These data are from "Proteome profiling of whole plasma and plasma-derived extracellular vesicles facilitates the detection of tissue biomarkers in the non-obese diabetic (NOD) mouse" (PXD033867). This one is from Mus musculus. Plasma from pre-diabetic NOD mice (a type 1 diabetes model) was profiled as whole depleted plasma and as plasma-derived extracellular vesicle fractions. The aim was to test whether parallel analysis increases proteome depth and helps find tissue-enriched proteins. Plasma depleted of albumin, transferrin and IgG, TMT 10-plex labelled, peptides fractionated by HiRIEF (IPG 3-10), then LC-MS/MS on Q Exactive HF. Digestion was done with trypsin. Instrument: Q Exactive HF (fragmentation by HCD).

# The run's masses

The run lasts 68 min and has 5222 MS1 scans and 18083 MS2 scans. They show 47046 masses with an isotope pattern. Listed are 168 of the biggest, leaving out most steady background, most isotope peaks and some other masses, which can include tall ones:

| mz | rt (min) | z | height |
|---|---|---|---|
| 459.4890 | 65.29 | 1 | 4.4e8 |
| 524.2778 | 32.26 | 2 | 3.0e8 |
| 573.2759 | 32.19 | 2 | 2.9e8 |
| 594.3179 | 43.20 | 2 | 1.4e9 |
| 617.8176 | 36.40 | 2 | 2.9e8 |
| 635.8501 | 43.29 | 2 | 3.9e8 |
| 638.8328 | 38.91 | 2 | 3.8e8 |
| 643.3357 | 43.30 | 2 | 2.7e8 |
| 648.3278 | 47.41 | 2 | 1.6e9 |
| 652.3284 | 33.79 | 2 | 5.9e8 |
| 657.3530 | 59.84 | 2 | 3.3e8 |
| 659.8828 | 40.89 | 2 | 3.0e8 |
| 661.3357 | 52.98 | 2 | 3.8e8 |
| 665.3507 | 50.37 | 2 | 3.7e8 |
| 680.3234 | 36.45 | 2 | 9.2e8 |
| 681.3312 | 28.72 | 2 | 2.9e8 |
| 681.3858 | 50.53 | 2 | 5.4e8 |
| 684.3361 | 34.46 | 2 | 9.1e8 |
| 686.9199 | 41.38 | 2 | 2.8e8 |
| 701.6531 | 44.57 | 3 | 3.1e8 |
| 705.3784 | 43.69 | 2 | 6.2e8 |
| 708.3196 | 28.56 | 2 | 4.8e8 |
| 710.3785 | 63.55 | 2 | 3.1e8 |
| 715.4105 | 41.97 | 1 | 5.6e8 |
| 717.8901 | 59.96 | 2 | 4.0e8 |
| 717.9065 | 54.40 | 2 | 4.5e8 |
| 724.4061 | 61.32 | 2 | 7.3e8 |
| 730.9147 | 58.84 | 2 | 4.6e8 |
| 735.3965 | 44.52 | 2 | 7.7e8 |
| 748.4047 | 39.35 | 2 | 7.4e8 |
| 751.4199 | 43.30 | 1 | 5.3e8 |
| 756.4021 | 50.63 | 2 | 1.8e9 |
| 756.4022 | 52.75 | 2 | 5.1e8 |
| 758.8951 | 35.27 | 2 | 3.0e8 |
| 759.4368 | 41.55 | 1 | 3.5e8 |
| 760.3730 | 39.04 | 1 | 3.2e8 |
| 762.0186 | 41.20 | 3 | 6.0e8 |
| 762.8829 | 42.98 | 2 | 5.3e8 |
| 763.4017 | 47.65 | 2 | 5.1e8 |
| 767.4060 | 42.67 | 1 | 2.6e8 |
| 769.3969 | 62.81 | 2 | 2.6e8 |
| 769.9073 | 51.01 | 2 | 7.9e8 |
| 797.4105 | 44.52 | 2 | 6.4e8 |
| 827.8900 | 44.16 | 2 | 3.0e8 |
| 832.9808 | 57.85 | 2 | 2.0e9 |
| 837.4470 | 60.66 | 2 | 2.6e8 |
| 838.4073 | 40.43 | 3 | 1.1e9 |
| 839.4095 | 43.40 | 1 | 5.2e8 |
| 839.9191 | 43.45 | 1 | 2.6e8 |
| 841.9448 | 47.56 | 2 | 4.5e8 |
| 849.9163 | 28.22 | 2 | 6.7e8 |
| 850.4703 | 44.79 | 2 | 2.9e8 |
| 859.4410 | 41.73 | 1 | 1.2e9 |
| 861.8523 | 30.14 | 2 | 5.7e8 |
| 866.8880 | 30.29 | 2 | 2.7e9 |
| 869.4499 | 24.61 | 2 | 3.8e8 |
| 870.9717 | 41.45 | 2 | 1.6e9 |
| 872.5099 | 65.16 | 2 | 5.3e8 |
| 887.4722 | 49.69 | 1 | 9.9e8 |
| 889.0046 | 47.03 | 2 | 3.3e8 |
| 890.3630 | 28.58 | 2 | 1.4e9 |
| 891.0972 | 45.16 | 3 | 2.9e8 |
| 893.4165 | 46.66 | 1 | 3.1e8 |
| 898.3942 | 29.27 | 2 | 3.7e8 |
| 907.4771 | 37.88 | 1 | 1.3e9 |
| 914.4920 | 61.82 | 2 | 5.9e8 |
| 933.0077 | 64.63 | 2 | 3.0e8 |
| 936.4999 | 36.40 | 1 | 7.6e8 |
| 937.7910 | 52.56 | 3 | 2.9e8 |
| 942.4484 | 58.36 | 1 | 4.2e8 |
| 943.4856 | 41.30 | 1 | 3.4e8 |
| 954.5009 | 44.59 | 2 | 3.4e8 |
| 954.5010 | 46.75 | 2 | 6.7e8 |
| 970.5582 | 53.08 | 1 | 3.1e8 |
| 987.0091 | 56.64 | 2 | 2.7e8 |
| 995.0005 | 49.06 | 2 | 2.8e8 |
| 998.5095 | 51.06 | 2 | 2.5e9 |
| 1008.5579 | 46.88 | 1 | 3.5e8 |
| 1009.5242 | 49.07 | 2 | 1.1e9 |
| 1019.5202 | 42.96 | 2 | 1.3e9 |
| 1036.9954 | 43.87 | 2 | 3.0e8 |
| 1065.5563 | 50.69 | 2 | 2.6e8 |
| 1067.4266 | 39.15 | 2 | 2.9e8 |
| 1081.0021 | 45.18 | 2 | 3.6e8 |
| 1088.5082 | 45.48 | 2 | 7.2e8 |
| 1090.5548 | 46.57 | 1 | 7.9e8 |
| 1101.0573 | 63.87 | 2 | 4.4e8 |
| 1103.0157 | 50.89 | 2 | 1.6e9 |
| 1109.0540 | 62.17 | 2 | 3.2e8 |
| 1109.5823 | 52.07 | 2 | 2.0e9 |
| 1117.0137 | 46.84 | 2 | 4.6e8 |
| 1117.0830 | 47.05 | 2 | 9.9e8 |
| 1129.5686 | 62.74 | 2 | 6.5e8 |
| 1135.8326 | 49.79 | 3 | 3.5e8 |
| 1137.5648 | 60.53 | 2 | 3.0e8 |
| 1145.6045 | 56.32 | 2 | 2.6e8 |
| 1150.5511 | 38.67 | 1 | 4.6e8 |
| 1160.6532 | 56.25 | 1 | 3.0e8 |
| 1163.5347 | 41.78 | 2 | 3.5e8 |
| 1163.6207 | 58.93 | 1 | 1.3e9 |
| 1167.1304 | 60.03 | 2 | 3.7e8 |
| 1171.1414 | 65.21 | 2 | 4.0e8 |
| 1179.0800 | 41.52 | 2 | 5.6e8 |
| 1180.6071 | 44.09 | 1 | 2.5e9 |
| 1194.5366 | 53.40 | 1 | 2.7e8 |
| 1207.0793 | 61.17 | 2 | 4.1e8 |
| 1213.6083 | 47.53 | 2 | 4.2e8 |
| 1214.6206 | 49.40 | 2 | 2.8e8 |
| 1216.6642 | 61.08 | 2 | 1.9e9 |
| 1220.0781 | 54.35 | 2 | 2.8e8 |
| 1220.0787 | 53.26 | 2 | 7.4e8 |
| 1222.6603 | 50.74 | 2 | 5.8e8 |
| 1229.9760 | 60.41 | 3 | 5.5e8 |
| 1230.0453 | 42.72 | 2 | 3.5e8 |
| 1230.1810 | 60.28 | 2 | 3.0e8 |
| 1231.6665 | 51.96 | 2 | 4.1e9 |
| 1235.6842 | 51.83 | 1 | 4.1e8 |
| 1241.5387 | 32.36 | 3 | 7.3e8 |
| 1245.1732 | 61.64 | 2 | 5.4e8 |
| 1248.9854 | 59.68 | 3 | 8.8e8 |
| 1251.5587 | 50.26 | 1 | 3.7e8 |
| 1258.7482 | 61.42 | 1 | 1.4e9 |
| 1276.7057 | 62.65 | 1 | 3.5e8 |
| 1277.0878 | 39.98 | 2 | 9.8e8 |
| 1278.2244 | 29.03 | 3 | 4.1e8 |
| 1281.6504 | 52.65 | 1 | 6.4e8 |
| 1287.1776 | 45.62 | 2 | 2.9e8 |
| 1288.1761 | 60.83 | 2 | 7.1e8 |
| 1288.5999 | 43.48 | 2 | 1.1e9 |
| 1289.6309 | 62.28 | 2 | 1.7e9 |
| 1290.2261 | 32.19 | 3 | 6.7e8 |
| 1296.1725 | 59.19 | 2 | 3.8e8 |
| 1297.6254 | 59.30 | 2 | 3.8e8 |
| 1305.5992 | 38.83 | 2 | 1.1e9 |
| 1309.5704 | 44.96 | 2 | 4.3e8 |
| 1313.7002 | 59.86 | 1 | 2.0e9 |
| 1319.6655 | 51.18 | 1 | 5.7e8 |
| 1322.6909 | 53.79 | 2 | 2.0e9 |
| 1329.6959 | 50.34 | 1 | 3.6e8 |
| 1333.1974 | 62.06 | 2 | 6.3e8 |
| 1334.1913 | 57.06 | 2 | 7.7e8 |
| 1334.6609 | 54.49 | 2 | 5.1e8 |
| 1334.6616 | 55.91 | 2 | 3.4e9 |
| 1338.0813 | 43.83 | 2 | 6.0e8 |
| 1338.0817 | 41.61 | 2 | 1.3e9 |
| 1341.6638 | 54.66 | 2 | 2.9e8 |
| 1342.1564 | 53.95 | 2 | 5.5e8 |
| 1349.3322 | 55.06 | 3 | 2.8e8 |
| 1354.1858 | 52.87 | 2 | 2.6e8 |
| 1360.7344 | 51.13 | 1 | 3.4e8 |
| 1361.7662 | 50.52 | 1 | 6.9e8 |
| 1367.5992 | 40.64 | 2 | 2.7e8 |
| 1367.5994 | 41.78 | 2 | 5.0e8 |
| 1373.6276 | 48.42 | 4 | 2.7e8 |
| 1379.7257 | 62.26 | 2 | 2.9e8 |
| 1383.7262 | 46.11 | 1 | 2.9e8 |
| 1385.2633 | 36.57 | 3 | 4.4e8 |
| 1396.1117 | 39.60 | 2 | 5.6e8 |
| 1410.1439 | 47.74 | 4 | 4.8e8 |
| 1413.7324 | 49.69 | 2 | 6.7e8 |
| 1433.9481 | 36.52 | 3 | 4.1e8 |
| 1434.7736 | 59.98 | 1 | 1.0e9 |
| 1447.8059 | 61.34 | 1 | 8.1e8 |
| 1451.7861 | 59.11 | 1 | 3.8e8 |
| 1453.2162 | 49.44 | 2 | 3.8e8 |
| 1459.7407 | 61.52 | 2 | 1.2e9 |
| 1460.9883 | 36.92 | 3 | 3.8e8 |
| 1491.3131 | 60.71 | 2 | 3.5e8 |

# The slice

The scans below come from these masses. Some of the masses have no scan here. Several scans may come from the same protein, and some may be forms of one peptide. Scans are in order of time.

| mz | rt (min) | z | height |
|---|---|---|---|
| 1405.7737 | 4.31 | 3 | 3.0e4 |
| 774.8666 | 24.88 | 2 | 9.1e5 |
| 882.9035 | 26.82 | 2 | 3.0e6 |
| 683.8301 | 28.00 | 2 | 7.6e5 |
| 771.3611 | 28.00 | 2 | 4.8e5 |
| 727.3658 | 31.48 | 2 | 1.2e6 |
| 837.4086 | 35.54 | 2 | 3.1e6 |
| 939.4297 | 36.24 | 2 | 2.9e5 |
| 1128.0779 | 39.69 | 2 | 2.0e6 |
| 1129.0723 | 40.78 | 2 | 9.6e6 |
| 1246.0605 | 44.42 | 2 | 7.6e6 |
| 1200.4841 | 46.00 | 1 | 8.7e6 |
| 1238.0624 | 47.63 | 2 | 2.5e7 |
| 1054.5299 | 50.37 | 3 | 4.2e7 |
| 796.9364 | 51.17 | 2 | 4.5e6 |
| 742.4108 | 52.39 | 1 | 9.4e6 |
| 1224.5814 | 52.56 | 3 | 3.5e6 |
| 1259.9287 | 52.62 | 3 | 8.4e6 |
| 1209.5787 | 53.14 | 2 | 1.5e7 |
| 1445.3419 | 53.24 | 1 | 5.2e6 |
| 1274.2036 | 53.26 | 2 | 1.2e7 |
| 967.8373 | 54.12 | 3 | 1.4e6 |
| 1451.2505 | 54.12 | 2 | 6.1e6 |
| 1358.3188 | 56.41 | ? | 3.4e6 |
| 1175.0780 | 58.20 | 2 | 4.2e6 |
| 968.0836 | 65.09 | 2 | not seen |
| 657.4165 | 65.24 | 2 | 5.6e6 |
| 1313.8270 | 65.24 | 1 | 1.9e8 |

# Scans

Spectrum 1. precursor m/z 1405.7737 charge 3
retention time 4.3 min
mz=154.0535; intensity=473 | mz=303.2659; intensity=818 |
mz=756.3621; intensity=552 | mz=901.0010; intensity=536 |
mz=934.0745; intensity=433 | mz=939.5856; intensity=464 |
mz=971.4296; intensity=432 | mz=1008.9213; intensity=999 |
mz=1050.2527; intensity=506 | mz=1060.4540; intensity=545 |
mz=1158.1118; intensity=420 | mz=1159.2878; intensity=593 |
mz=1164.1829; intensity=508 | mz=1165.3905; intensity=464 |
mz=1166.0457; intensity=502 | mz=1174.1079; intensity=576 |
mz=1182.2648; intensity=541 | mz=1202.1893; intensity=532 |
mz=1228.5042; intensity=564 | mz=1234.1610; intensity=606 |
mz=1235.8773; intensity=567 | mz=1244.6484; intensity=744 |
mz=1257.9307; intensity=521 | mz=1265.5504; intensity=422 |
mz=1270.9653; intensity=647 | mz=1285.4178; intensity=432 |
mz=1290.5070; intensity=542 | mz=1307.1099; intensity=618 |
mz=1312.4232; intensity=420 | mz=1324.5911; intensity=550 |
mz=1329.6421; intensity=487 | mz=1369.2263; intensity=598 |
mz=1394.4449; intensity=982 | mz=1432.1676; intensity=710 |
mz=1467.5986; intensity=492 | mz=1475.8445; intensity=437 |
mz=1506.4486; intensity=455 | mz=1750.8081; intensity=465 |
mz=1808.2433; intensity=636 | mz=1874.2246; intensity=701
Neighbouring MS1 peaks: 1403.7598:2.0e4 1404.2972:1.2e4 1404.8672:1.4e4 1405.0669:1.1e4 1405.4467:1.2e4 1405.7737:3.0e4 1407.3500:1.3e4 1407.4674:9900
Peak labels: -
Top hit: (tmt)-K(tmt)SLHK(tmt)GYTVGPDASIILGQEQDSYGGDFDAK(tmt) as its M+2 isotope, tentative, 55%; or (tmt)-VSSYIK(tmt)EQSQEQFQM(ox)IIISLK(tmt)EEFYSK(tmt), speculative, 15%; or anything else, speculative, 30%
The fragments do not clearly separate these candidates.

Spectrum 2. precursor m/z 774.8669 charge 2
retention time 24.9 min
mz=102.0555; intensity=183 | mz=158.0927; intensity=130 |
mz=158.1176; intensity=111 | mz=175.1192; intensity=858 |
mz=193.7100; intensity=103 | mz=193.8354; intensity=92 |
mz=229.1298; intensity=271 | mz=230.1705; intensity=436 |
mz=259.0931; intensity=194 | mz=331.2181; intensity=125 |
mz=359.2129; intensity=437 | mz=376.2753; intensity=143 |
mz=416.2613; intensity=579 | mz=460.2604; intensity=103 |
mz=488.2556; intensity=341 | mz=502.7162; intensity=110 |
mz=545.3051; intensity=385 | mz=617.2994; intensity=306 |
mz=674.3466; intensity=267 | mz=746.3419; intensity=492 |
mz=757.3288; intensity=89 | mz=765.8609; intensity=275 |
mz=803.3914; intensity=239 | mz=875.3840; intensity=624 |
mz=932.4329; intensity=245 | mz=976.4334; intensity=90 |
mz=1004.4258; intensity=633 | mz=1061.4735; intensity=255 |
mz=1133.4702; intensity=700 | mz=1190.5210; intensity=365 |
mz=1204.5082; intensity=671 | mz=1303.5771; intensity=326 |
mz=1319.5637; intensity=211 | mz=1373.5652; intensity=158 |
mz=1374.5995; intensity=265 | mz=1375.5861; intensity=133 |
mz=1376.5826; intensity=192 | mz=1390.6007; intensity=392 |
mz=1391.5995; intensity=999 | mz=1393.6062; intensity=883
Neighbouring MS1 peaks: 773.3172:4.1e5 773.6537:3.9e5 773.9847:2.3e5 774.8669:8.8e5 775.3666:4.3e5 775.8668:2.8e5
Peak labels:
ion	m/z
imm(E)	102.06
y1-NH3	158.09
y1	175.12
y2-NH3	229.13
cleaved tag	230.17
int(EE)	259.09
a1	331.22
b1	359.21
y4	416.26
a2	460.26
b2	488.26
y5	545.31
b3	617.30
y6	674.35
b4	746.34
prec-H2O++	765.86
y7	803.39
b5	875.38
y8	932.43
a6	976.43
b6	1004.43
y9	1061.47
b7	1133.47
y10	1190.52
b8	1204.51
b9	1303.58
Top hit: (tmt)-EEEEEEEAVAR, firm, 99%

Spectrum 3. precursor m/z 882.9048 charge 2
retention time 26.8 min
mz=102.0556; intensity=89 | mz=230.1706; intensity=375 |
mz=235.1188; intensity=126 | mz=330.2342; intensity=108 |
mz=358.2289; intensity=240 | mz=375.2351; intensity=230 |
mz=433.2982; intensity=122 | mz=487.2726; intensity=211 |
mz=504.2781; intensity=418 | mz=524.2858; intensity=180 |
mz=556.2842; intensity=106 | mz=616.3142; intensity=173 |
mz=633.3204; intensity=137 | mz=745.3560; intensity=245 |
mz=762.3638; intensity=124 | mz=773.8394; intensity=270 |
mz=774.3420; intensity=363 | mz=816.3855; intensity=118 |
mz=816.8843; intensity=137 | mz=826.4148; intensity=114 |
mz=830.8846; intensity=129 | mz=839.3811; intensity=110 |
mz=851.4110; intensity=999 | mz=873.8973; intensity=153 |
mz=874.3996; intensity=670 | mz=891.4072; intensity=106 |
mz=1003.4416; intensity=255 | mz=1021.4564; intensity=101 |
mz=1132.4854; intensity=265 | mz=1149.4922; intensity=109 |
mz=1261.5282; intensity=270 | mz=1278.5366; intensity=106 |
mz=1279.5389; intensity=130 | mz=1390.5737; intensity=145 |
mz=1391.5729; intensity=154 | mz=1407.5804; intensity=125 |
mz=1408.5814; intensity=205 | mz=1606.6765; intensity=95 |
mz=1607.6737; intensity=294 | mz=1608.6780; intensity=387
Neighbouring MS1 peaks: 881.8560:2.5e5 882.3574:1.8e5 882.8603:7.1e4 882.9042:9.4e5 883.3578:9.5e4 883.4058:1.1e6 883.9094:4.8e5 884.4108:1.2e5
Peak labels:
ion	m/z
imm(E)	102.06
cleaved tag	230.17
a1	330.23
b1	358.23
y3	375.24
b2	487.27
y4	504.28
b3	616.31
y5	633.32
b4	745.36
y6	762.36
b10++	773.84
b10++ isotope	774.34
prec-H2O++	873.90
b5	874.40
y7	891.41
b6	1003.44
b7	1132.49
y9	1149.49
b8	1261.53
y10	1278.54
y10 isotope	1279.54
b9	1390.57
b9 isotope	1391.57
y11	1407.58
y11 isotope	1408.58
Top hit: (tmt)-QEEEEEEEERLS, firm, 99%

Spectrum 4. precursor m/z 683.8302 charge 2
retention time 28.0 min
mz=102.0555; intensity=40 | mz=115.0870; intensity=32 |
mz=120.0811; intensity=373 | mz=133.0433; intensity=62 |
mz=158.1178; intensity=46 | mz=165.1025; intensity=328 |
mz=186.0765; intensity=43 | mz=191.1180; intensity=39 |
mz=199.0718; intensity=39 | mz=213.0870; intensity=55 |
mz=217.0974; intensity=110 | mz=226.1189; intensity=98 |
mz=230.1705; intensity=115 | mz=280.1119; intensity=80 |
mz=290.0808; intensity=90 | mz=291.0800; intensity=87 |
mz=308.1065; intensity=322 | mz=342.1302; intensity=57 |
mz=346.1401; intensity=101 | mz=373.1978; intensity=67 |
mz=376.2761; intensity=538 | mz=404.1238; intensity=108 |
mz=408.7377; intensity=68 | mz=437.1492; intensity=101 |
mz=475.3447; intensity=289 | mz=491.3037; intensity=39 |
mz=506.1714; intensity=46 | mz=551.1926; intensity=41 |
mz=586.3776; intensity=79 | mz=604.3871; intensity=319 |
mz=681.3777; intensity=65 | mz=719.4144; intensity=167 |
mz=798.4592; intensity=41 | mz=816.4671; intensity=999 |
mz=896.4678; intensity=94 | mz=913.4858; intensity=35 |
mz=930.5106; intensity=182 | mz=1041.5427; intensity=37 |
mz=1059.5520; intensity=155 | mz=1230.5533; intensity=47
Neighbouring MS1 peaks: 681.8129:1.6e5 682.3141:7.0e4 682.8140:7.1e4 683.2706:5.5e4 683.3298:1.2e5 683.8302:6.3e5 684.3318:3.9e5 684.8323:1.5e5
Peak labels:
ion	m/z
imm(E)	102.06
imm(F)	120.08
imm(C(cam))	133.04
int(PD)	213.09
cleaved tag	230.17
a2	280.11
int(C(cam)E)	290.08
b2	308.11
int(PDE)	342.13
y1	376.28
int(C(cam)EN)	404.12
y5++	408.74
b3	437.15
y2	475.34
b4	551.19
y3-H2O	586.38
y3	604.39
y4	719.41
y5-H2O	798.46
y5	816.47
y6-NH3	913.49
y6	930.51
y7-H2O	1041.54
y7	1059.55
Top hit: FC(cam)ENPDEVK(tmt), firm, 99%

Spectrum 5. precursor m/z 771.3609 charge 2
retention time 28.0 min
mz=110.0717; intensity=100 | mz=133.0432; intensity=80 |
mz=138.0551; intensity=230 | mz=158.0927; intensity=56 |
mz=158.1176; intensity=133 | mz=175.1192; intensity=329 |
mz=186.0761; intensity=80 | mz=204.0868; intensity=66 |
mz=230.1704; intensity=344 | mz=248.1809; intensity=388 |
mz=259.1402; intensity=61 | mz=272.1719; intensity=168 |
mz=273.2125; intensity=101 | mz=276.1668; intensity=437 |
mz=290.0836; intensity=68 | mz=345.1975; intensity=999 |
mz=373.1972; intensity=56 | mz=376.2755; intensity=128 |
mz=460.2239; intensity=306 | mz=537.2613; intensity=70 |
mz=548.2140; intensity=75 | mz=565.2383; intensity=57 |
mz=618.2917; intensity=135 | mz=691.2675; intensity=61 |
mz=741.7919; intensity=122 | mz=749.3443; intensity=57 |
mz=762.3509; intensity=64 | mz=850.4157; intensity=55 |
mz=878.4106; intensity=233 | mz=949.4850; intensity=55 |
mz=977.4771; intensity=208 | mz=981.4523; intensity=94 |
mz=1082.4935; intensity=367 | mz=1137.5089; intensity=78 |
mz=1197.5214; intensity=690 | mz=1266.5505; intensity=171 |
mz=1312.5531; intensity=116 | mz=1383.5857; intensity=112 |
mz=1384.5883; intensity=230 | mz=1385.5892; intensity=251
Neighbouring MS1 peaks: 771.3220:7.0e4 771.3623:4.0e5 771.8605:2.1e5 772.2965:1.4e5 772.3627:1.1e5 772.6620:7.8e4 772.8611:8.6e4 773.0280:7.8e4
Peak labels:
ion	m/z
imm(C(cam))	133.04
y1-NH3	158.09
y1	175.12
cleaved tag	230.17
y2-NH3	259.14
y2	276.17
b1	345.20
b2	460.22
y4-NH3	548.21
y4	565.24
b4	618.29
prec-H2O++	762.35
a6	850.42
b6	878.41
a7	949.49
b7	977.48
y8	981.45
y9	1082.49
b8	1137.51
y10	1197.52
b9	1266.55
Top hit: (tmt)-N(deam)DTGPYVC(cam)ETR, firm, 99%

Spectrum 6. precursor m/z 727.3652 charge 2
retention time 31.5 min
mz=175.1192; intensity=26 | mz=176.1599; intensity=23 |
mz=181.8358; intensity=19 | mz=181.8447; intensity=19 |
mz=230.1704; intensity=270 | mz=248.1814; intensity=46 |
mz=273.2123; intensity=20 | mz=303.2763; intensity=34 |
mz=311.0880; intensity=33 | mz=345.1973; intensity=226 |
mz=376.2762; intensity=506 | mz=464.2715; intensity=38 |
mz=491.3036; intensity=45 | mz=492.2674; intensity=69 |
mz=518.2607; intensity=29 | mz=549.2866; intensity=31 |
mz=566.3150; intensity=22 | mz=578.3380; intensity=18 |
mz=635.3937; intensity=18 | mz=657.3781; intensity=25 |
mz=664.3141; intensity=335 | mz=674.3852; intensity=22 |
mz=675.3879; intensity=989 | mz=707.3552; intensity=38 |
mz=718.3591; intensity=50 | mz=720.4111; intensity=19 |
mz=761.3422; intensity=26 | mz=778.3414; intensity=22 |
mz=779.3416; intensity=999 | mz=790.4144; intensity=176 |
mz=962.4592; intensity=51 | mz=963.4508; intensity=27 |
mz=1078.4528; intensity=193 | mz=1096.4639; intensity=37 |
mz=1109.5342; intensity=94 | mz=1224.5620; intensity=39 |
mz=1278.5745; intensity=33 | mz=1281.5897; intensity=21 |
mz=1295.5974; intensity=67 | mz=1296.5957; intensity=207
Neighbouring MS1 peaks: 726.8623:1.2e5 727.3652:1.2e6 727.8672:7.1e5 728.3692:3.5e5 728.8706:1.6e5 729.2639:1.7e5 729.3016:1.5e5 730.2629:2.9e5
Peak labels:
ion	m/z
cleaved tag	230.17
b1	345.20
y1	376.28
a2	464.27
y2	491.30
b2	492.27
b3	549.29
y3	578.34
y4-H2O	657.38
b4	664.31
y4	675.39
prec-H2O++	718.36
b5	779.34
y5	790.41
y7	962.46
b8	1078.45
y8	1109.53
Top hit: (tmt)-DFGDDPSDK(tmt), firm, 99%

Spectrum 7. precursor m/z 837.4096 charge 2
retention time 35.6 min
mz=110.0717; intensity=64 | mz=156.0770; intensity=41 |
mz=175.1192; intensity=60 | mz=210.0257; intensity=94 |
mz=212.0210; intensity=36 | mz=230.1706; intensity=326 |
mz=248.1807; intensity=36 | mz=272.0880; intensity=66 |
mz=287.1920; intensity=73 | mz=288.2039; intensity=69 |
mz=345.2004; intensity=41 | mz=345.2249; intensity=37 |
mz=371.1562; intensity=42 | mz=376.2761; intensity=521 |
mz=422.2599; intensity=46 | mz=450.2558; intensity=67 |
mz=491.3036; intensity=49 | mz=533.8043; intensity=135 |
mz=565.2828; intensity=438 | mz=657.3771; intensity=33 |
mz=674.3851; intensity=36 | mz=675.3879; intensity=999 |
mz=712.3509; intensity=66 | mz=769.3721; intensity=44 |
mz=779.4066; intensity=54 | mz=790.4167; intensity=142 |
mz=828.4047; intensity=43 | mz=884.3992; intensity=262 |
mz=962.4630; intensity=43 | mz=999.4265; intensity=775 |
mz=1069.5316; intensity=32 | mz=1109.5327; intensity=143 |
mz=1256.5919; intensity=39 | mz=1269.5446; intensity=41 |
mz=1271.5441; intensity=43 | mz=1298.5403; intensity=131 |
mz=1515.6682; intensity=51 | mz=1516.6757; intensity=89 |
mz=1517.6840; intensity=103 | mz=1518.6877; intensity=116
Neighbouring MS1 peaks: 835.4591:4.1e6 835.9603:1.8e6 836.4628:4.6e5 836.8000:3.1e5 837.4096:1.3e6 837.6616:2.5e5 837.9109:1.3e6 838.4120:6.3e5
Relative to scan 6, this peptide measures about 220.09 Da heavier. The peaks in common include scan 6's y1, y2, y4, y5, y7 and y8. Shifted by that mass: that scan's b1 to 565.28 (b3 here), b2 to 712.35 (b4 here), b3 to 769.37 (b5 here), b4 to 884.40 (b6 here), b5 to 999.43 (b7 here).
Peak labels:
ion	m/z
cleaved tag	230.17
b1	287.19
y1	376.28
a2	422.26
b2	450.26
y2	491.30
b3	565.28
y4-H2O	657.38
y4	675.39
b4	712.35
b5	769.37
y5	790.42
prec-H2O++	828.40
b6	884.40
y7	962.46
b7	999.43
y8	1109.53
b10	1298.54
Top hit: (tmt)-GYDFGDDPSDK(tmt), firm, 99%

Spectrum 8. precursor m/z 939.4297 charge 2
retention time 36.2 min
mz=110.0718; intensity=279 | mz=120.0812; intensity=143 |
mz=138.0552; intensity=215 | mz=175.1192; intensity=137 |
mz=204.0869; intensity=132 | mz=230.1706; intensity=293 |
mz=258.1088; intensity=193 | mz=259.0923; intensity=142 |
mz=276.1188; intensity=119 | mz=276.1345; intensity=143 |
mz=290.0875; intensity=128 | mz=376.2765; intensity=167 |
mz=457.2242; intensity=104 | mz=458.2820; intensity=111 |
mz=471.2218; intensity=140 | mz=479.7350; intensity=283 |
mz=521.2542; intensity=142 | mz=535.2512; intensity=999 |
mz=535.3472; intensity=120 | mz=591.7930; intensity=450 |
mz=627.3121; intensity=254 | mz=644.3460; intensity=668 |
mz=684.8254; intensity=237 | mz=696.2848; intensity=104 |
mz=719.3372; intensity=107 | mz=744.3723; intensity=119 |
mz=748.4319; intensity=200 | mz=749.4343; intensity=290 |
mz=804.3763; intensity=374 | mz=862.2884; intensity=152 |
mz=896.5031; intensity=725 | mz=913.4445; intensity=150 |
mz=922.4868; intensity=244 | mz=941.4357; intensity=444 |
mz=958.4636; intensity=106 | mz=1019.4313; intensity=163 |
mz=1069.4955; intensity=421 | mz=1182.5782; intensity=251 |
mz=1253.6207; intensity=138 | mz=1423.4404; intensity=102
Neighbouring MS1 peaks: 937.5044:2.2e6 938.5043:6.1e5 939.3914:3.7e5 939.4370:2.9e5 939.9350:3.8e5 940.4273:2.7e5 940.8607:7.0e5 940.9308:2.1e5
Peak labels:
ion	m/z
imm(H)	110.07
imm(F)	120.08
cleaved tag	230.17
y2-H2O	258.11
y2-NH3	259.09
y2	276.12
int(FQ)	276.13
b7++	535.25
b8++	591.79
b9++	627.31
b4	644.35
b10++	684.83
y6	696.28
b11-H2O++	719.34
b5	804.38
a6	913.44
b6	941.44
b7	1069.50
b8	1182.58
b9	1253.62
Top hit: (tmt)-GELDC(cam)HQLADSFQE, firm, 99%

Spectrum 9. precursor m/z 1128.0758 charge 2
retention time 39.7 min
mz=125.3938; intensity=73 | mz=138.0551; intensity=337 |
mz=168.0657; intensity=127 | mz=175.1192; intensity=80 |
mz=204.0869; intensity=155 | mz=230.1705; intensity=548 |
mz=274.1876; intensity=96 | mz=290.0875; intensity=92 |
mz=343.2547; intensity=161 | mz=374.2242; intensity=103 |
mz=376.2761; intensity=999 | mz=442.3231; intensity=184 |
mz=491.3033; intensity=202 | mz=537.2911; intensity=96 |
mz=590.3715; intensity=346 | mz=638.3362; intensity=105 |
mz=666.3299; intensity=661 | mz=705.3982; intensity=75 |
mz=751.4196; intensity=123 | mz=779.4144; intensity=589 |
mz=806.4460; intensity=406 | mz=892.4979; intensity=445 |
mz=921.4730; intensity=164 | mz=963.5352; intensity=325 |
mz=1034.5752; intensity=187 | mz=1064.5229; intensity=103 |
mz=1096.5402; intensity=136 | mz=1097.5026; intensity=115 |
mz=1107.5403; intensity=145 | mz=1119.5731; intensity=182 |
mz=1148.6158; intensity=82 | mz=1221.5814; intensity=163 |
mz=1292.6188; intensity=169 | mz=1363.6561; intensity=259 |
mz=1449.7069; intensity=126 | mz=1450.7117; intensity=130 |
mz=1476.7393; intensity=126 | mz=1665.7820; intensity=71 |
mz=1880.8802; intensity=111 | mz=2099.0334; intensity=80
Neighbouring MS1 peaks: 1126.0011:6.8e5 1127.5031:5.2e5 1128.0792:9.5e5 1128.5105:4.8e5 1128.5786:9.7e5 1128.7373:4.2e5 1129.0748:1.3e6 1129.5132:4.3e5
Peak labels:
ion	m/z
cleaved tag	230.17
b2	374.22
y1	376.28
y2	491.30
b3	537.29
y3	590.37
a4	638.34
b4	666.33
y4	705.40
a5	751.42
b5	779.41
y5	806.45
b6	892.50
y6	921.47
b7	963.54
b8	1034.58
y8	1107.54
prec-NH3++	1119.57
b9	1148.62
y9	1221.58
y10	1292.62
y11	1363.66
b12	1449.71
b12 isotope	1450.71
y12	1476.74
b14	1665.78
Top hit: (tmt)-GSYEIIAANGEDTDVDK(tmt), firm, 99%

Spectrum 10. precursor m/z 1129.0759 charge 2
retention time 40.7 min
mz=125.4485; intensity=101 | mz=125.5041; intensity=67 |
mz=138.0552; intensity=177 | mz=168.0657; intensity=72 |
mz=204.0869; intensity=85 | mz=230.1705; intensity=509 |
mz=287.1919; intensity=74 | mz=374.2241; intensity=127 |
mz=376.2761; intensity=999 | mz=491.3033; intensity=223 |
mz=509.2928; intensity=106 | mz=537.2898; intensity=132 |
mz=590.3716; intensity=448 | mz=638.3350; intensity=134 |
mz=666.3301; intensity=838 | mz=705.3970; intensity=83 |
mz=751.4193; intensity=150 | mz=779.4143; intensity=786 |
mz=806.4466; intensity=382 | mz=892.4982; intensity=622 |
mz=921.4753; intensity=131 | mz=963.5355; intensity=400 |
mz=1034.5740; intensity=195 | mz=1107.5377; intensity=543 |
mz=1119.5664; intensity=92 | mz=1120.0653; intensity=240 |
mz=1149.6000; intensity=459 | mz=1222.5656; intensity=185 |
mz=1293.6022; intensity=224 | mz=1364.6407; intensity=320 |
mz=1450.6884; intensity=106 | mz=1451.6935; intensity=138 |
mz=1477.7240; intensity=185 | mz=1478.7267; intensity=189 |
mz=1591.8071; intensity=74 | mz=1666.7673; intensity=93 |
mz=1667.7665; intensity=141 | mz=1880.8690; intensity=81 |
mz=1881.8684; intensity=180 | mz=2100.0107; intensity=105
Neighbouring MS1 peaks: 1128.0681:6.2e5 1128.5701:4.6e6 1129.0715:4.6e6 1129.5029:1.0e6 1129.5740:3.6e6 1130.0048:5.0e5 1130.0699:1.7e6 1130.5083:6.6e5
Peak labels:
ion	m/z
cleaved tag	230.17
b1	287.19
b2	374.22
y1	376.28
y2	491.30
a3	509.29
b3	537.29
y3	590.37
a4	638.34
b4	666.33
y4	705.40
a5	751.42
b5	779.41
y5	806.45
b6	892.50
y6	921.48
b7	963.54
b8	1034.57
y8	1107.54
prec-H2O++	1119.57
prec-NH3++	1120.07
b9	1149.60
y9	1222.57
y10	1293.60
y11	1364.64
b12	1450.69
b12 isotope	1451.69
y12	1477.72
y12 isotope	1478.73
b14	1666.77
b14 isotope	1667.77
b16	1880.87
b16 isotope	1881.87
Top hit: (tmt)-GSYEIIAAN(deam)GEDTDVDK(tmt) as its M+1 isotope, good, 90%

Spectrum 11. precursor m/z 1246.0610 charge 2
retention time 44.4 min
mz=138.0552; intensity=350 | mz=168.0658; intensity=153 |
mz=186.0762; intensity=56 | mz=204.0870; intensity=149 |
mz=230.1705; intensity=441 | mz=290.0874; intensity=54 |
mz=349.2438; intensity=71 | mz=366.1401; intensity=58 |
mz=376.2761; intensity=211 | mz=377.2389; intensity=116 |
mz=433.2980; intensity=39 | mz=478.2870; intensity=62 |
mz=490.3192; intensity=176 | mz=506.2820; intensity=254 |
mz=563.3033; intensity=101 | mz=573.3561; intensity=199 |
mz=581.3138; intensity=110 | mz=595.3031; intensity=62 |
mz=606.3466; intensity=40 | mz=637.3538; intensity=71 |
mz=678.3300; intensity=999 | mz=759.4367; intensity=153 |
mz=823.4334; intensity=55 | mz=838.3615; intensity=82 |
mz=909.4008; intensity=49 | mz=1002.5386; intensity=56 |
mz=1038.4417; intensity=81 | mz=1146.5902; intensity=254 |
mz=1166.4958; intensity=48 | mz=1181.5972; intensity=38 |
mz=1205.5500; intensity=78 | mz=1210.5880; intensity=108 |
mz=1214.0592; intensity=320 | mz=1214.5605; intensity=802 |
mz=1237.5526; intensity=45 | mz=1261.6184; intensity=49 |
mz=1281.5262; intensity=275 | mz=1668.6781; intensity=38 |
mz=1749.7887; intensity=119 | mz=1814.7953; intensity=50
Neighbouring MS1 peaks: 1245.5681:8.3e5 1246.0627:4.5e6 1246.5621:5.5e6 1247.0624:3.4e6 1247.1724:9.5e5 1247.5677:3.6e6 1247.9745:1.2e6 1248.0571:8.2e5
Peak labels:
ion	m/z
cleaved tag	230.17
a1	349.24
y1	376.28
b1	377.24
a2	478.29
y2	490.32
b2	506.28
b3	563.30
y3-CH4SO	573.36
y3	637.35
b4	678.33
y4-CH4SO	759.44
y4	823.43
b5	838.36
b6	909.40
y6-CH4SO	1002.54
b7	1038.44
y8-CH4SO	1146.59
b8	1166.50
y8	1210.59
prec-CH4SO++	1214.06
prec-CH4SO++ isotope	1214.56
prec-NH3++	1237.55
y9-CH4SO	1261.62
b9	1281.53
b13	1668.68
y13-CH4SO	1749.79
Top hit: (tmt)-FEGN(deam)C(cam)AEQDGSGWWM(ox)NK(tmt), firm, 99%

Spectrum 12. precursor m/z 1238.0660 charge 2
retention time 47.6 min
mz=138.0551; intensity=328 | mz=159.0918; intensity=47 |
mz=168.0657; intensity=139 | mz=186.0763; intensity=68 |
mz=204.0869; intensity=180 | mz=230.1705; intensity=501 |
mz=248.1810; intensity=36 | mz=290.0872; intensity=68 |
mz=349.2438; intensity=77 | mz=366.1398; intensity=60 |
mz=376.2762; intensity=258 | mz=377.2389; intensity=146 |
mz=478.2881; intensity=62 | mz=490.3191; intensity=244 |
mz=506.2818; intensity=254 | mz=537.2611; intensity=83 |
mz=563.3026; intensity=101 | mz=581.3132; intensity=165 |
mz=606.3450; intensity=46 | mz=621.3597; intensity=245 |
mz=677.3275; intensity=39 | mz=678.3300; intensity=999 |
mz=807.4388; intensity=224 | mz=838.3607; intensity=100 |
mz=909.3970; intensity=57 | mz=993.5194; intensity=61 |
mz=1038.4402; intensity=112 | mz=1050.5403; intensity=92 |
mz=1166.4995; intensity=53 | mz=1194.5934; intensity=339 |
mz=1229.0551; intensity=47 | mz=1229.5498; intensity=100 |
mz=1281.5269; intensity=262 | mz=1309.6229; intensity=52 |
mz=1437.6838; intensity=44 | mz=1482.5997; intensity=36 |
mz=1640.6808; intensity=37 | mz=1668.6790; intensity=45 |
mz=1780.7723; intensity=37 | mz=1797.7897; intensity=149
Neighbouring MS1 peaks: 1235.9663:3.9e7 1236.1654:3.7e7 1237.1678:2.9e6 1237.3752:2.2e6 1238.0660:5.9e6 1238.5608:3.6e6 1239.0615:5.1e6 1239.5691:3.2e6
Against scan 11, the neutral mass is about 15.99 Da lighter. Recurring here: that scan's b5, b6, b7, b8, b9, b13, y1 and y2. Shifted by that mass: that scan's y3 to 621.36, y4 to 807.44, y8 to 1194.59.
Peak labels:
ion	m/z
imm(W)	159.09
cleaved tag	230.17
a1	349.24
y1	376.28
b1	377.24
a2	478.29
y2	490.32
b2	506.28
b3	563.30
y3	621.36
b4	678.33
y4	807.44
b5	838.36
b6	909.40
y5	993.52
b7	1038.44
y6	1050.54
b8	1166.50
y8	1194.59
prec-H2O++	1229.06
prec-NH3++	1229.55
b9	1281.53
y9	1309.62
y10	1437.68
b12	1482.60
a13	1640.68
b13	1668.68
y13-NH3	1780.77
y13	1797.79
Top hit: (tmt)-FEGN(deam)C(cam)AEQDGSGWWMNK(tmt), firm, 99%

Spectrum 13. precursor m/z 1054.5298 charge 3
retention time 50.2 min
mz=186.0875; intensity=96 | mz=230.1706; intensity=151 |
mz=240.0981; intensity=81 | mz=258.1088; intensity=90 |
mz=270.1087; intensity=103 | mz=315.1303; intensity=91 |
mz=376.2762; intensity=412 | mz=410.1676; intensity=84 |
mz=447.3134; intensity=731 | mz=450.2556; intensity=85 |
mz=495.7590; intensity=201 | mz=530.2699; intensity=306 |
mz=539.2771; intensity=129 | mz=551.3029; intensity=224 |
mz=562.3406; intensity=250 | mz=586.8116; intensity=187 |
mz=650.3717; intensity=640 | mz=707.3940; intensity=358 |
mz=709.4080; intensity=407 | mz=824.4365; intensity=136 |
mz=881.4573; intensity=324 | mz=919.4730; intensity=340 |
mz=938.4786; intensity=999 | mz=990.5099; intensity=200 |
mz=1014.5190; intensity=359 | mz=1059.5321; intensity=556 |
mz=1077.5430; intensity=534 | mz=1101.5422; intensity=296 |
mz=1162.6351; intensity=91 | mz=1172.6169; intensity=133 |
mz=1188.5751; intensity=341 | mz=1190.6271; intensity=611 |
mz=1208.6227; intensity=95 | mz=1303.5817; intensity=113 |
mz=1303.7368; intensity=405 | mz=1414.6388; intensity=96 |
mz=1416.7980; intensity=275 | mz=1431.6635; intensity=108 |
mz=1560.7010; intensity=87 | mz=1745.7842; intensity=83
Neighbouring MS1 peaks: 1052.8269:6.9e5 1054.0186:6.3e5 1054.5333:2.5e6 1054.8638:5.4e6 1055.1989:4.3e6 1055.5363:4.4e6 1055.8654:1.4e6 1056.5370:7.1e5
Peak labels:
ion	m/z
int(GQ)	186.09
cleaved tag	230.17
int(QE-H2O)	240.10
int(QE)	258.11
int(GPD)	270.11
int(GQE)	315.13
y1	376.28
y2	447.31
b2	450.26
b3	551.30
y3	562.34
b4	650.37
b5	707.39
y4	709.41
y5	824.44
y6	881.46
b7	919.47
y7	938.48
b8	990.51
b9-H2O	1059.53
b9	1077.54
y8	1101.54
a10	1162.64
b10-H2O	1172.62
y9	1188.58
b10	1190.63
y11-NH3	1414.64
b12	1416.80
y11	1431.66
y12	1560.70
y14	1745.78
Top hit: (tmt)-GYTVGPDASIILGQEQDSYGGDFDAK(tmt), firm, 99%

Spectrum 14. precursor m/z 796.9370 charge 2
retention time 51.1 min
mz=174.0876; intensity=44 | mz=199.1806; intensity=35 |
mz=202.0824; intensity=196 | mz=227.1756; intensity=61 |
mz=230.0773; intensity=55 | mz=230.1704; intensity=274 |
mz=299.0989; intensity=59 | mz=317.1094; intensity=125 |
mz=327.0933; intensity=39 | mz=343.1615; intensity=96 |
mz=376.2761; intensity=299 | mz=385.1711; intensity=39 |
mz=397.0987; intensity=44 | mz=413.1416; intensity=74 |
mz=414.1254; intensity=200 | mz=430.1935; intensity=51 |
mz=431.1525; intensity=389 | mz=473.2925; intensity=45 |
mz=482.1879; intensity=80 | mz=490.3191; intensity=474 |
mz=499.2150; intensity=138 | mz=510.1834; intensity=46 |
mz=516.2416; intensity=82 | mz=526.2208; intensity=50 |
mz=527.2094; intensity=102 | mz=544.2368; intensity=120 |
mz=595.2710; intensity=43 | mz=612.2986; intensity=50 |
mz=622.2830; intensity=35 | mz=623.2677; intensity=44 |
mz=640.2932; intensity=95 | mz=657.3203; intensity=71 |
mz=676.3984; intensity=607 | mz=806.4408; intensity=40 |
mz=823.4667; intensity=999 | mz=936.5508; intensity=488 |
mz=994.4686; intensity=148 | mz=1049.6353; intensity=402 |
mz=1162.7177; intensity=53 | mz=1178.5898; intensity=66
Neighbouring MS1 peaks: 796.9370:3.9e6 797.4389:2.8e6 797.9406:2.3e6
Peak labels:
ion	m/z
a2	174.09
int(IL-CO)	199.18
b2	202.08
int(IL)	227.18
int(ND)	230.08
cleaved tag	230.17
b3-NH3	299.10
int(SND)	317.11
int(NDI)	343.16
y1	376.28
b4-H2O	413.14
b4-NH3	414.13
int(SNDI)	430.19
b4	431.15
y2-NH3	473.29
y2	490.32
a5	516.24
b5-H2O	526.22
b5-NH3	527.21
b5	544.24
b6-NH3	640.29
b6	657.32
y3	676.40
y4-NH3	806.44
y4	823.47
y5	936.55
y6	1049.64
y7	1162.72
Top hit: NSNDILIFWNK(tmt), firm, 98%

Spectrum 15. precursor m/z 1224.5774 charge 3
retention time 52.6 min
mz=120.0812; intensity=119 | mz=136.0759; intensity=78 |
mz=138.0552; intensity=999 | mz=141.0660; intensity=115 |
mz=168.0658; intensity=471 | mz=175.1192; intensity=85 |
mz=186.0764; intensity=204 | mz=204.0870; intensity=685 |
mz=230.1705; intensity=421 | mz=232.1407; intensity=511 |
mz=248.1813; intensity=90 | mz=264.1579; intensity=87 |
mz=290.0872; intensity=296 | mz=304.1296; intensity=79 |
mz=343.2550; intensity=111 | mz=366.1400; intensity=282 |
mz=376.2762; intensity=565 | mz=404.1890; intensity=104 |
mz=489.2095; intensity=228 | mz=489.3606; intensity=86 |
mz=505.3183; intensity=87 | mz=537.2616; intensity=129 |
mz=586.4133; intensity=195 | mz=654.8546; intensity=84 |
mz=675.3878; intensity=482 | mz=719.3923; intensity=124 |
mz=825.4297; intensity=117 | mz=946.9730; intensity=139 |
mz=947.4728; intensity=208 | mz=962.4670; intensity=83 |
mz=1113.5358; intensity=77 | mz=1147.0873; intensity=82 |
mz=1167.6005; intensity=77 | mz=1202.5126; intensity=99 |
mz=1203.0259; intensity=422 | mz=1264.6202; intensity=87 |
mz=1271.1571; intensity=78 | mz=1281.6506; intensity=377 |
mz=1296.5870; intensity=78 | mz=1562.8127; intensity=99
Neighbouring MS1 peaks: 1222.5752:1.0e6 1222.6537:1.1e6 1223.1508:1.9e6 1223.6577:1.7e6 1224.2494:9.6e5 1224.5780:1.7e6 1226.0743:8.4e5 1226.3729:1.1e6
Peak labels:
ion	m/z
imm(F)	120.08
imm(Y)	136.08
cleaved tag	230.17
y1	376.28
y4	675.39
b12++	825.43
b15++	946.97
b15++ isotope	947.47
y7	962.47
b18++	1113.54
Top hit: (tmt)-YRLTYAYFIGGDAGDAFDGYDFGDDPSDK(tmt) as its M+2 isotope, tentative, 60%; or anything else, tentative, 40%

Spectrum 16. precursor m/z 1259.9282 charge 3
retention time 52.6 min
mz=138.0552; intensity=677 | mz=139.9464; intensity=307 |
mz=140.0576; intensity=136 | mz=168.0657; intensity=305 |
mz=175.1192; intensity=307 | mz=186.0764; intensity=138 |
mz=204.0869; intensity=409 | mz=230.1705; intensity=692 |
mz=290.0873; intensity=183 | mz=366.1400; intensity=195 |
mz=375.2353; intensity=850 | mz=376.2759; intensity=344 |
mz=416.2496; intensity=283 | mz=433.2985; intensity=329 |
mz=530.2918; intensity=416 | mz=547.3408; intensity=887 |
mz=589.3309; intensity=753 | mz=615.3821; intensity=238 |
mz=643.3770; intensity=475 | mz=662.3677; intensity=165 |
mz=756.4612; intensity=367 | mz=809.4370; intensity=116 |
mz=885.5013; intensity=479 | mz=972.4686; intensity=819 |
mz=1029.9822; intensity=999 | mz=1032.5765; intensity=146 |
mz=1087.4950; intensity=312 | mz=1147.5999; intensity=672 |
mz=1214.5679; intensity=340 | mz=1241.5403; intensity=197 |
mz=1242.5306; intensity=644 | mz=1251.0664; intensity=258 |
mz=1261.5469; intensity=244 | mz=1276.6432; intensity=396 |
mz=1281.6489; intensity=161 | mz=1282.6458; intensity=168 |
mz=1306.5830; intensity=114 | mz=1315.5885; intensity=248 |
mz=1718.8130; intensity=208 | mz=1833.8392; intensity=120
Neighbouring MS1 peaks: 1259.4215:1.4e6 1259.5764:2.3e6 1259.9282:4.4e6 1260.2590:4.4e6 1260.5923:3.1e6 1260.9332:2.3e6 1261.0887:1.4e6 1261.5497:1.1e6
Peak labels:
ion	m/z
y1	175.12
cleaved tag	230.17
y3	375.24
b1	416.25
b2	530.29
y5	589.33
a3	615.38
b3	643.38
b4	756.46
b5	885.50
y16++	972.47
y17++	1029.98
b6	1032.58
y18++	1087.50
b7	1147.60
y10	1214.57
y21++	1251.07
b8	1276.64
y22-H2O++	1306.58
y22++	1315.59
b12	1718.81
b13	1833.84
Top hit: (tmt)-WNILEFDEPTEN(deam)DAQC(cam)LTRPYYSDVDVTR as its M+1 isotope, good, 90%

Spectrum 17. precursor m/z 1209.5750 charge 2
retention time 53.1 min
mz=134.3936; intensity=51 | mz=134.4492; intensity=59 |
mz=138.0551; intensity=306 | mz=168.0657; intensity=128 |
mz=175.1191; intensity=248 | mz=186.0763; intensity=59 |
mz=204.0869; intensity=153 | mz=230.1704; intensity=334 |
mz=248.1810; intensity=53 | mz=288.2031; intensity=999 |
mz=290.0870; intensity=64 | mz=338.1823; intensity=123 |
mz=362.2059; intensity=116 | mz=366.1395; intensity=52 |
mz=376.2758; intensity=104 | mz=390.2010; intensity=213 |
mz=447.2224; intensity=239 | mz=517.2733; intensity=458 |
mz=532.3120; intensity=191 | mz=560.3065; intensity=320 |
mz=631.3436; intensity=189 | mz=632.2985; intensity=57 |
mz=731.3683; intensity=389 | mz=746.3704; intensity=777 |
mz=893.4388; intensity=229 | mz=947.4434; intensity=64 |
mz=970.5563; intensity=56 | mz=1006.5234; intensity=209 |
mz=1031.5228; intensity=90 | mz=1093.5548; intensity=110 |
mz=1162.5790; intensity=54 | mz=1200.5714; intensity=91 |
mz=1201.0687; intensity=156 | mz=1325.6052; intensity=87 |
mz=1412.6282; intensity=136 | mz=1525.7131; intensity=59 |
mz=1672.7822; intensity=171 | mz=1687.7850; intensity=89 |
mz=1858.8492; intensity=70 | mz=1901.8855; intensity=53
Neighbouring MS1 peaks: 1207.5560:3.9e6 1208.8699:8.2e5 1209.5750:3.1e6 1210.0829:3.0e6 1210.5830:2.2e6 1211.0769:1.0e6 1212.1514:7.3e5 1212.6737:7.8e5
Peak labels:
ion	m/z
y1	175.12
cleaved tag	230.17
y2	288.20
a1	362.21
b1	390.20
b2	447.22
y4	517.27
a3	532.31
b3	560.31
b4	631.34
y5	632.30
y6	731.37
b5	746.37
b6	893.44
y8	947.44
b7	1006.52
b8	1093.55
b9-H2O	1162.58
prec-H2O++	1200.57
prec-NH3++	1201.07
y11	1325.61
y12	1412.63
y13	1525.71
y14	1672.78
b13	1687.79
y16	1858.85
b15	1901.89
Top hit: (tmt)-C(cam)GIADFLSSYQTDVDNDLR, firm, 99%

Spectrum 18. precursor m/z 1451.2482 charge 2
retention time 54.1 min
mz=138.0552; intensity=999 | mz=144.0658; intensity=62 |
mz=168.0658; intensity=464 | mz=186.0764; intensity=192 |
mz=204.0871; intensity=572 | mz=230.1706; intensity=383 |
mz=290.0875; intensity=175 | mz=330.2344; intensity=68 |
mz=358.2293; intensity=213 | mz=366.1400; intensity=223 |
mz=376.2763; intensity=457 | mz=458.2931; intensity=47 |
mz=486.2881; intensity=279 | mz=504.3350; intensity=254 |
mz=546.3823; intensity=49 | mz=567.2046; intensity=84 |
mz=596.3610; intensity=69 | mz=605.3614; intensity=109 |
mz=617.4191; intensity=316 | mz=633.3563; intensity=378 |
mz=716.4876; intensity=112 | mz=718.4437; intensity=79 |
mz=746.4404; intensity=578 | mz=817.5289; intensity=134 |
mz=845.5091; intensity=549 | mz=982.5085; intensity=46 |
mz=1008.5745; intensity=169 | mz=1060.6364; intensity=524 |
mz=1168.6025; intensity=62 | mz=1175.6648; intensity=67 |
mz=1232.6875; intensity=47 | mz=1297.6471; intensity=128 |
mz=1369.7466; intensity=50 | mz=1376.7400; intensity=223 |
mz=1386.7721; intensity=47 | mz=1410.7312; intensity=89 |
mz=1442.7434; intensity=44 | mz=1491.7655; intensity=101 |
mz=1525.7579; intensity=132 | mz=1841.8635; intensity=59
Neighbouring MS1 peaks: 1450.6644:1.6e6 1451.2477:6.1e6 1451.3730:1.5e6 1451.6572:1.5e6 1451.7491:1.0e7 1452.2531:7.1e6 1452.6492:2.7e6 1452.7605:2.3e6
Peak labels:
ion	m/z
cleaved tag	230.17
a1	330.23
b1	358.23
y1	376.28
a2	458.29
b2	486.29
y2	504.34
a3	605.36
y3	617.42
b3	633.36
y4	716.49
a4	718.44
b4	746.44
y5	817.53
b5	845.51
b6	1008.57
y7	1060.64
b7	1168.60
y8	1175.66
y9	1232.69
b8	1297.65
y11	1376.74
b9	1410.73
prec-NH3++	1442.74
y12	1491.77
b10	1525.76
b14	1841.86
Top hit: (tmt)-QQFLVYC(cam)EIDGSGN(deam)GWTVLQK(tmt), firm, 99%

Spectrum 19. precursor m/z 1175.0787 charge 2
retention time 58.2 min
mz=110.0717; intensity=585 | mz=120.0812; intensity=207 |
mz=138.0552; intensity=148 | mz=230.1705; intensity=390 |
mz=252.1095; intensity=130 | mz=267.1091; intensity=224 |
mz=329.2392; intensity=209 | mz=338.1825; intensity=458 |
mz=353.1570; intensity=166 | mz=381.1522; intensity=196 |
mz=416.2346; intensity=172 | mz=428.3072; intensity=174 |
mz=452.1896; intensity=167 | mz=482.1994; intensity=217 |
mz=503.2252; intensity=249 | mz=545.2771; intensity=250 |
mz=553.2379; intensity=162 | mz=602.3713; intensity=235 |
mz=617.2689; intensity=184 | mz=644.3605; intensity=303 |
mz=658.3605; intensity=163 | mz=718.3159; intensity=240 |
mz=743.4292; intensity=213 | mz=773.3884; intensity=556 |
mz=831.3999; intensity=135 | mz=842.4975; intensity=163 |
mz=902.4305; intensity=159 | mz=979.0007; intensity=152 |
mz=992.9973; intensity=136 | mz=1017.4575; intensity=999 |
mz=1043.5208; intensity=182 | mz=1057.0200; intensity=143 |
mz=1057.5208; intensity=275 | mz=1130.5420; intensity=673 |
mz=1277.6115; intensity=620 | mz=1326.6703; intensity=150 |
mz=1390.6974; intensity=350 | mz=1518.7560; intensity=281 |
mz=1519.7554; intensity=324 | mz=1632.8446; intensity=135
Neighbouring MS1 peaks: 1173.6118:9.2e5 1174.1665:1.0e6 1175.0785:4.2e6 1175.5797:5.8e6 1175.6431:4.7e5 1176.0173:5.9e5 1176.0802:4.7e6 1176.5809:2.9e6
Peak labels:
ion	m/z
imm(H)	110.07
imm(F)	120.08
cleaved tag	230.17
int(GGH)	252.11
int(HE)	267.11
int(TGGH)	353.16
int(GGHE)	381.15
b2	416.23
y4	503.23
b3	545.28
y6	617.27
b4	658.36
y7	718.32
b5	773.39
y8	831.40
b6	902.43
b7	1017.46
b17++	1057.02
b17++ isotope	1057.52
b8	1130.54
b9	1277.61
b10	1390.70
b11	1518.76
b11 isotope	1519.76
Top hit: (tmt)-GEELDEDLFLQLTGGHEAF, firm, 99%

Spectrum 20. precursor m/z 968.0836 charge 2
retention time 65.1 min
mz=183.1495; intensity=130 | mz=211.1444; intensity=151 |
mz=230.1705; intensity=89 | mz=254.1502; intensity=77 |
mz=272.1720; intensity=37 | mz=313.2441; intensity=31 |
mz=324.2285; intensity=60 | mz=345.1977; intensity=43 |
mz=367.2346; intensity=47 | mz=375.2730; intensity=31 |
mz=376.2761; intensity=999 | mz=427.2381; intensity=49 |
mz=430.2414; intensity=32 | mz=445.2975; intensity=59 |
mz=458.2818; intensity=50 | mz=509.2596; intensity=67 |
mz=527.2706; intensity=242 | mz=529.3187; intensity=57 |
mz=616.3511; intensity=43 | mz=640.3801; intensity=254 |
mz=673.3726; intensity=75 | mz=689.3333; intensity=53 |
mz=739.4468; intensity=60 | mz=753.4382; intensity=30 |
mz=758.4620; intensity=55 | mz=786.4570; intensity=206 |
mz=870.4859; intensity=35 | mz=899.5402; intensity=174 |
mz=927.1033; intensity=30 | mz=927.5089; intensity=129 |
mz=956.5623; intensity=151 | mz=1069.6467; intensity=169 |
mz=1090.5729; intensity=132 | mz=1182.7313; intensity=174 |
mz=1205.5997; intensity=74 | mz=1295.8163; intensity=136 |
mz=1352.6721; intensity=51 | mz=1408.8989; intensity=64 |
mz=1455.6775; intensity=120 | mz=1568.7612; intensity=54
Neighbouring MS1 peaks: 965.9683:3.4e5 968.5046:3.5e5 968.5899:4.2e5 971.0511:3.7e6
Peak labels:
ion	m/z
cleaved tag	230.17
b1	345.20
y1	376.28
b2	458.28
y2-H2O	509.26
y2	527.27
b3	529.32
b4	616.35
b5	673.37
y12++	739.45
y4	753.44
a6	758.46
b6	786.46
b7	899.54
b8	956.56
b9	1069.65
b10	1182.73
b11	1295.82
b12	1408.90
Top hit: (tmt)-DIASGLIGLLLIC(triox)K(tmt), good, 90%

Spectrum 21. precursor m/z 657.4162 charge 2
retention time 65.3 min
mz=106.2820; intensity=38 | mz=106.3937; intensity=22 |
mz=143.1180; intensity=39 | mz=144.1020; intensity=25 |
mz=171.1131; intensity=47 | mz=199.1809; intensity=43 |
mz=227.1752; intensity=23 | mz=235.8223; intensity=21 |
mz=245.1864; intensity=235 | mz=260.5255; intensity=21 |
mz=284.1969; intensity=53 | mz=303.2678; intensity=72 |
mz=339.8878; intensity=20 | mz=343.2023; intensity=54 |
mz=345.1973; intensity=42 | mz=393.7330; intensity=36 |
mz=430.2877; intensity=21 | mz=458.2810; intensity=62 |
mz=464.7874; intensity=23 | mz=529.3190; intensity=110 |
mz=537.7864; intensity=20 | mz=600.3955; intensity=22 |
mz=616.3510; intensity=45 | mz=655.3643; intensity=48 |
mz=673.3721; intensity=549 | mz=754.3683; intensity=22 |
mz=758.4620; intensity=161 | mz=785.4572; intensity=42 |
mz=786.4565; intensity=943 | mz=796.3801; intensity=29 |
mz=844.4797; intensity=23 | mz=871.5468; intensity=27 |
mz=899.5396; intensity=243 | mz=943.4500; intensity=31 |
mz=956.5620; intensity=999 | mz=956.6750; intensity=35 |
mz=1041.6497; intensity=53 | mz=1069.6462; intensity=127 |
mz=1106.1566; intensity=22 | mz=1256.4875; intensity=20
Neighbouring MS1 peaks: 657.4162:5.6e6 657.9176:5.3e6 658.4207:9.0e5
Against scan 20, this peptide measures about 621.33 Da lighter. Shared peaks include that scan's b2, b3, b4, b5, b6, b7, b8 and b9.
Peak labels:
ion	m/z
int(GL-CO)	143.12
int(GL)	171.11
y2-H2O	227.18
y2	245.19
int(GLI)	284.20
b1	345.20
a2	430.29
b2	458.28
b3	529.32
b4	616.35
b5-H2O	655.36
b5	673.37
a6	758.46
b6	786.46
a7	871.55
b7	899.54
b8	956.56
a9	1041.65
b9	1069.65
Top hit: (tmt)-DIASGLIGLLL, firm, 99%

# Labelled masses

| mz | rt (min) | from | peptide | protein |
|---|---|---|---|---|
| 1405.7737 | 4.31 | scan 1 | (tmt)-K(tmt)SLHK(tmt)GYTVGPDASIILGQEQDSYGGDFDAK(tmt) as its M+2 isotope (uncertain) | Crp, if the peptide is right |
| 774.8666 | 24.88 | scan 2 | (tmt)-EEEEEEEAVAR | Chga |
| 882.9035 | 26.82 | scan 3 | (tmt)-QEEEEEEEERLS | Chga |
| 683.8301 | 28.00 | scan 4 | FC(cam)ENPDEVK(tmt) | F5 |
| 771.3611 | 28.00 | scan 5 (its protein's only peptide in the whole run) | (tmt)-N(deam)DTGPYVC(cam)ETR | Ceacam1 (or a close relative) (rests on one peptide) |
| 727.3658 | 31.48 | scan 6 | (tmt)-DFGDDPSDK(tmt) | Fgg |
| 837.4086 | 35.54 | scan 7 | (tmt)-GYDFGDDPSDK(tmt) | Fgg |
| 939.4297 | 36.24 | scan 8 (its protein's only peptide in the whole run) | (tmt)-GELDC(cam)HQLADSFQE | Igfbp4 (rests on one peptide) |
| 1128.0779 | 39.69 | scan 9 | (tmt)-GSYEIIAANGEDTDVDK(tmt) | F5 |
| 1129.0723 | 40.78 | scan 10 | (tmt)-GSYEIIAAN(deam)GEDTDVDK(tmt) as its M+1 isotope | F5 |
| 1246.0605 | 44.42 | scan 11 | (tmt)-FEGN(deam)C(cam)AEQDGSGWWM(ox)NK(tmt) | Fgg |
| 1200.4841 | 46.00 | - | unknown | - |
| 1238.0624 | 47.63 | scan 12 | (tmt)-FEGN(deam)C(cam)AEQDGSGWWMNK(tmt) | Fgg |
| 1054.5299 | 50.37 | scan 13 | (tmt)-GYTVGPDASIILGQEQDSYGGDFDAK(tmt) | Crp |
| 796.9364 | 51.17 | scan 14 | NSNDILIFWNK(tmt) | Crp |
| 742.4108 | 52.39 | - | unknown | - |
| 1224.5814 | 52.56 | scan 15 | (tmt)-YRLTYAYFIGGDAGDAFDGYDFGDDPSDK(tmt) as its M+2 isotope (uncertain) | Fgg, if the peptide is right |
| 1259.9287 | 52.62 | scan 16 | (tmt)-WNILEFDEPTEN(deam)DAQC(cam)LTRPYYSDVDVTR as its M+1 isotope | F5 |
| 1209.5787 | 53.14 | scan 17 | (tmt)-C(cam)GIADFLSSYQTDVDNDLR | Fgg |
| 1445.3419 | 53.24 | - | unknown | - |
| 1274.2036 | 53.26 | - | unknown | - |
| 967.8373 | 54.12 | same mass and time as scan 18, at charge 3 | (tmt)-QQFLVYC(cam)EIDGSGN(deam)GWTVLQK(tmt) | Fgg |
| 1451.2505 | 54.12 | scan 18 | (tmt)-QQFLVYC(cam)EIDGSGN(deam)GWTVLQK(tmt) | Fgg |
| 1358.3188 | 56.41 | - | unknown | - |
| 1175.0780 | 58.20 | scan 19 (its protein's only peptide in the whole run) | (tmt)-GEELDEDLFLQLTGGHEAF | Fermt3 (rests on one peptide) |
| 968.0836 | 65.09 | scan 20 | (tmt)-DIASGLIGLLLIC(triox)K(tmt) | F5 |
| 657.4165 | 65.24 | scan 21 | (tmt)-DIASGLIGLLL | F5 |
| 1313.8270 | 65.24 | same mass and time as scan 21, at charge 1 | (tmt)-DIASGLIGLLL | F5 |

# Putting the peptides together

- Scans 2 and 3: 2 peptides of Chromogranin-A (Chga, P26339). These scans cover residues 239-249 and 339-350 of its 463 residues.
- Scans 4, 9, 10, 16, 20 and 21: 5 peptides of Coagulation factor V (F5, O88783). These scans cover residues 483-525, 564-572 and 934-950 of its 2183 residues.
- Scans 6, 7, 11, 12, 17 and 18: 5 peptides of Fibrinogen gamma chain (Fgg, Q8VCM7). These scans cover residues 48-66, 201-221, 317-327 and 347-363 of its 436 residues. Scan 15 may belong here too.
- Scans 13 and 14: 2 peptides of C-reactive protein (Crp, P14847). These scans cover residues 78-88 and 143-168 of its 225 residues. Scan 1 may belong here too.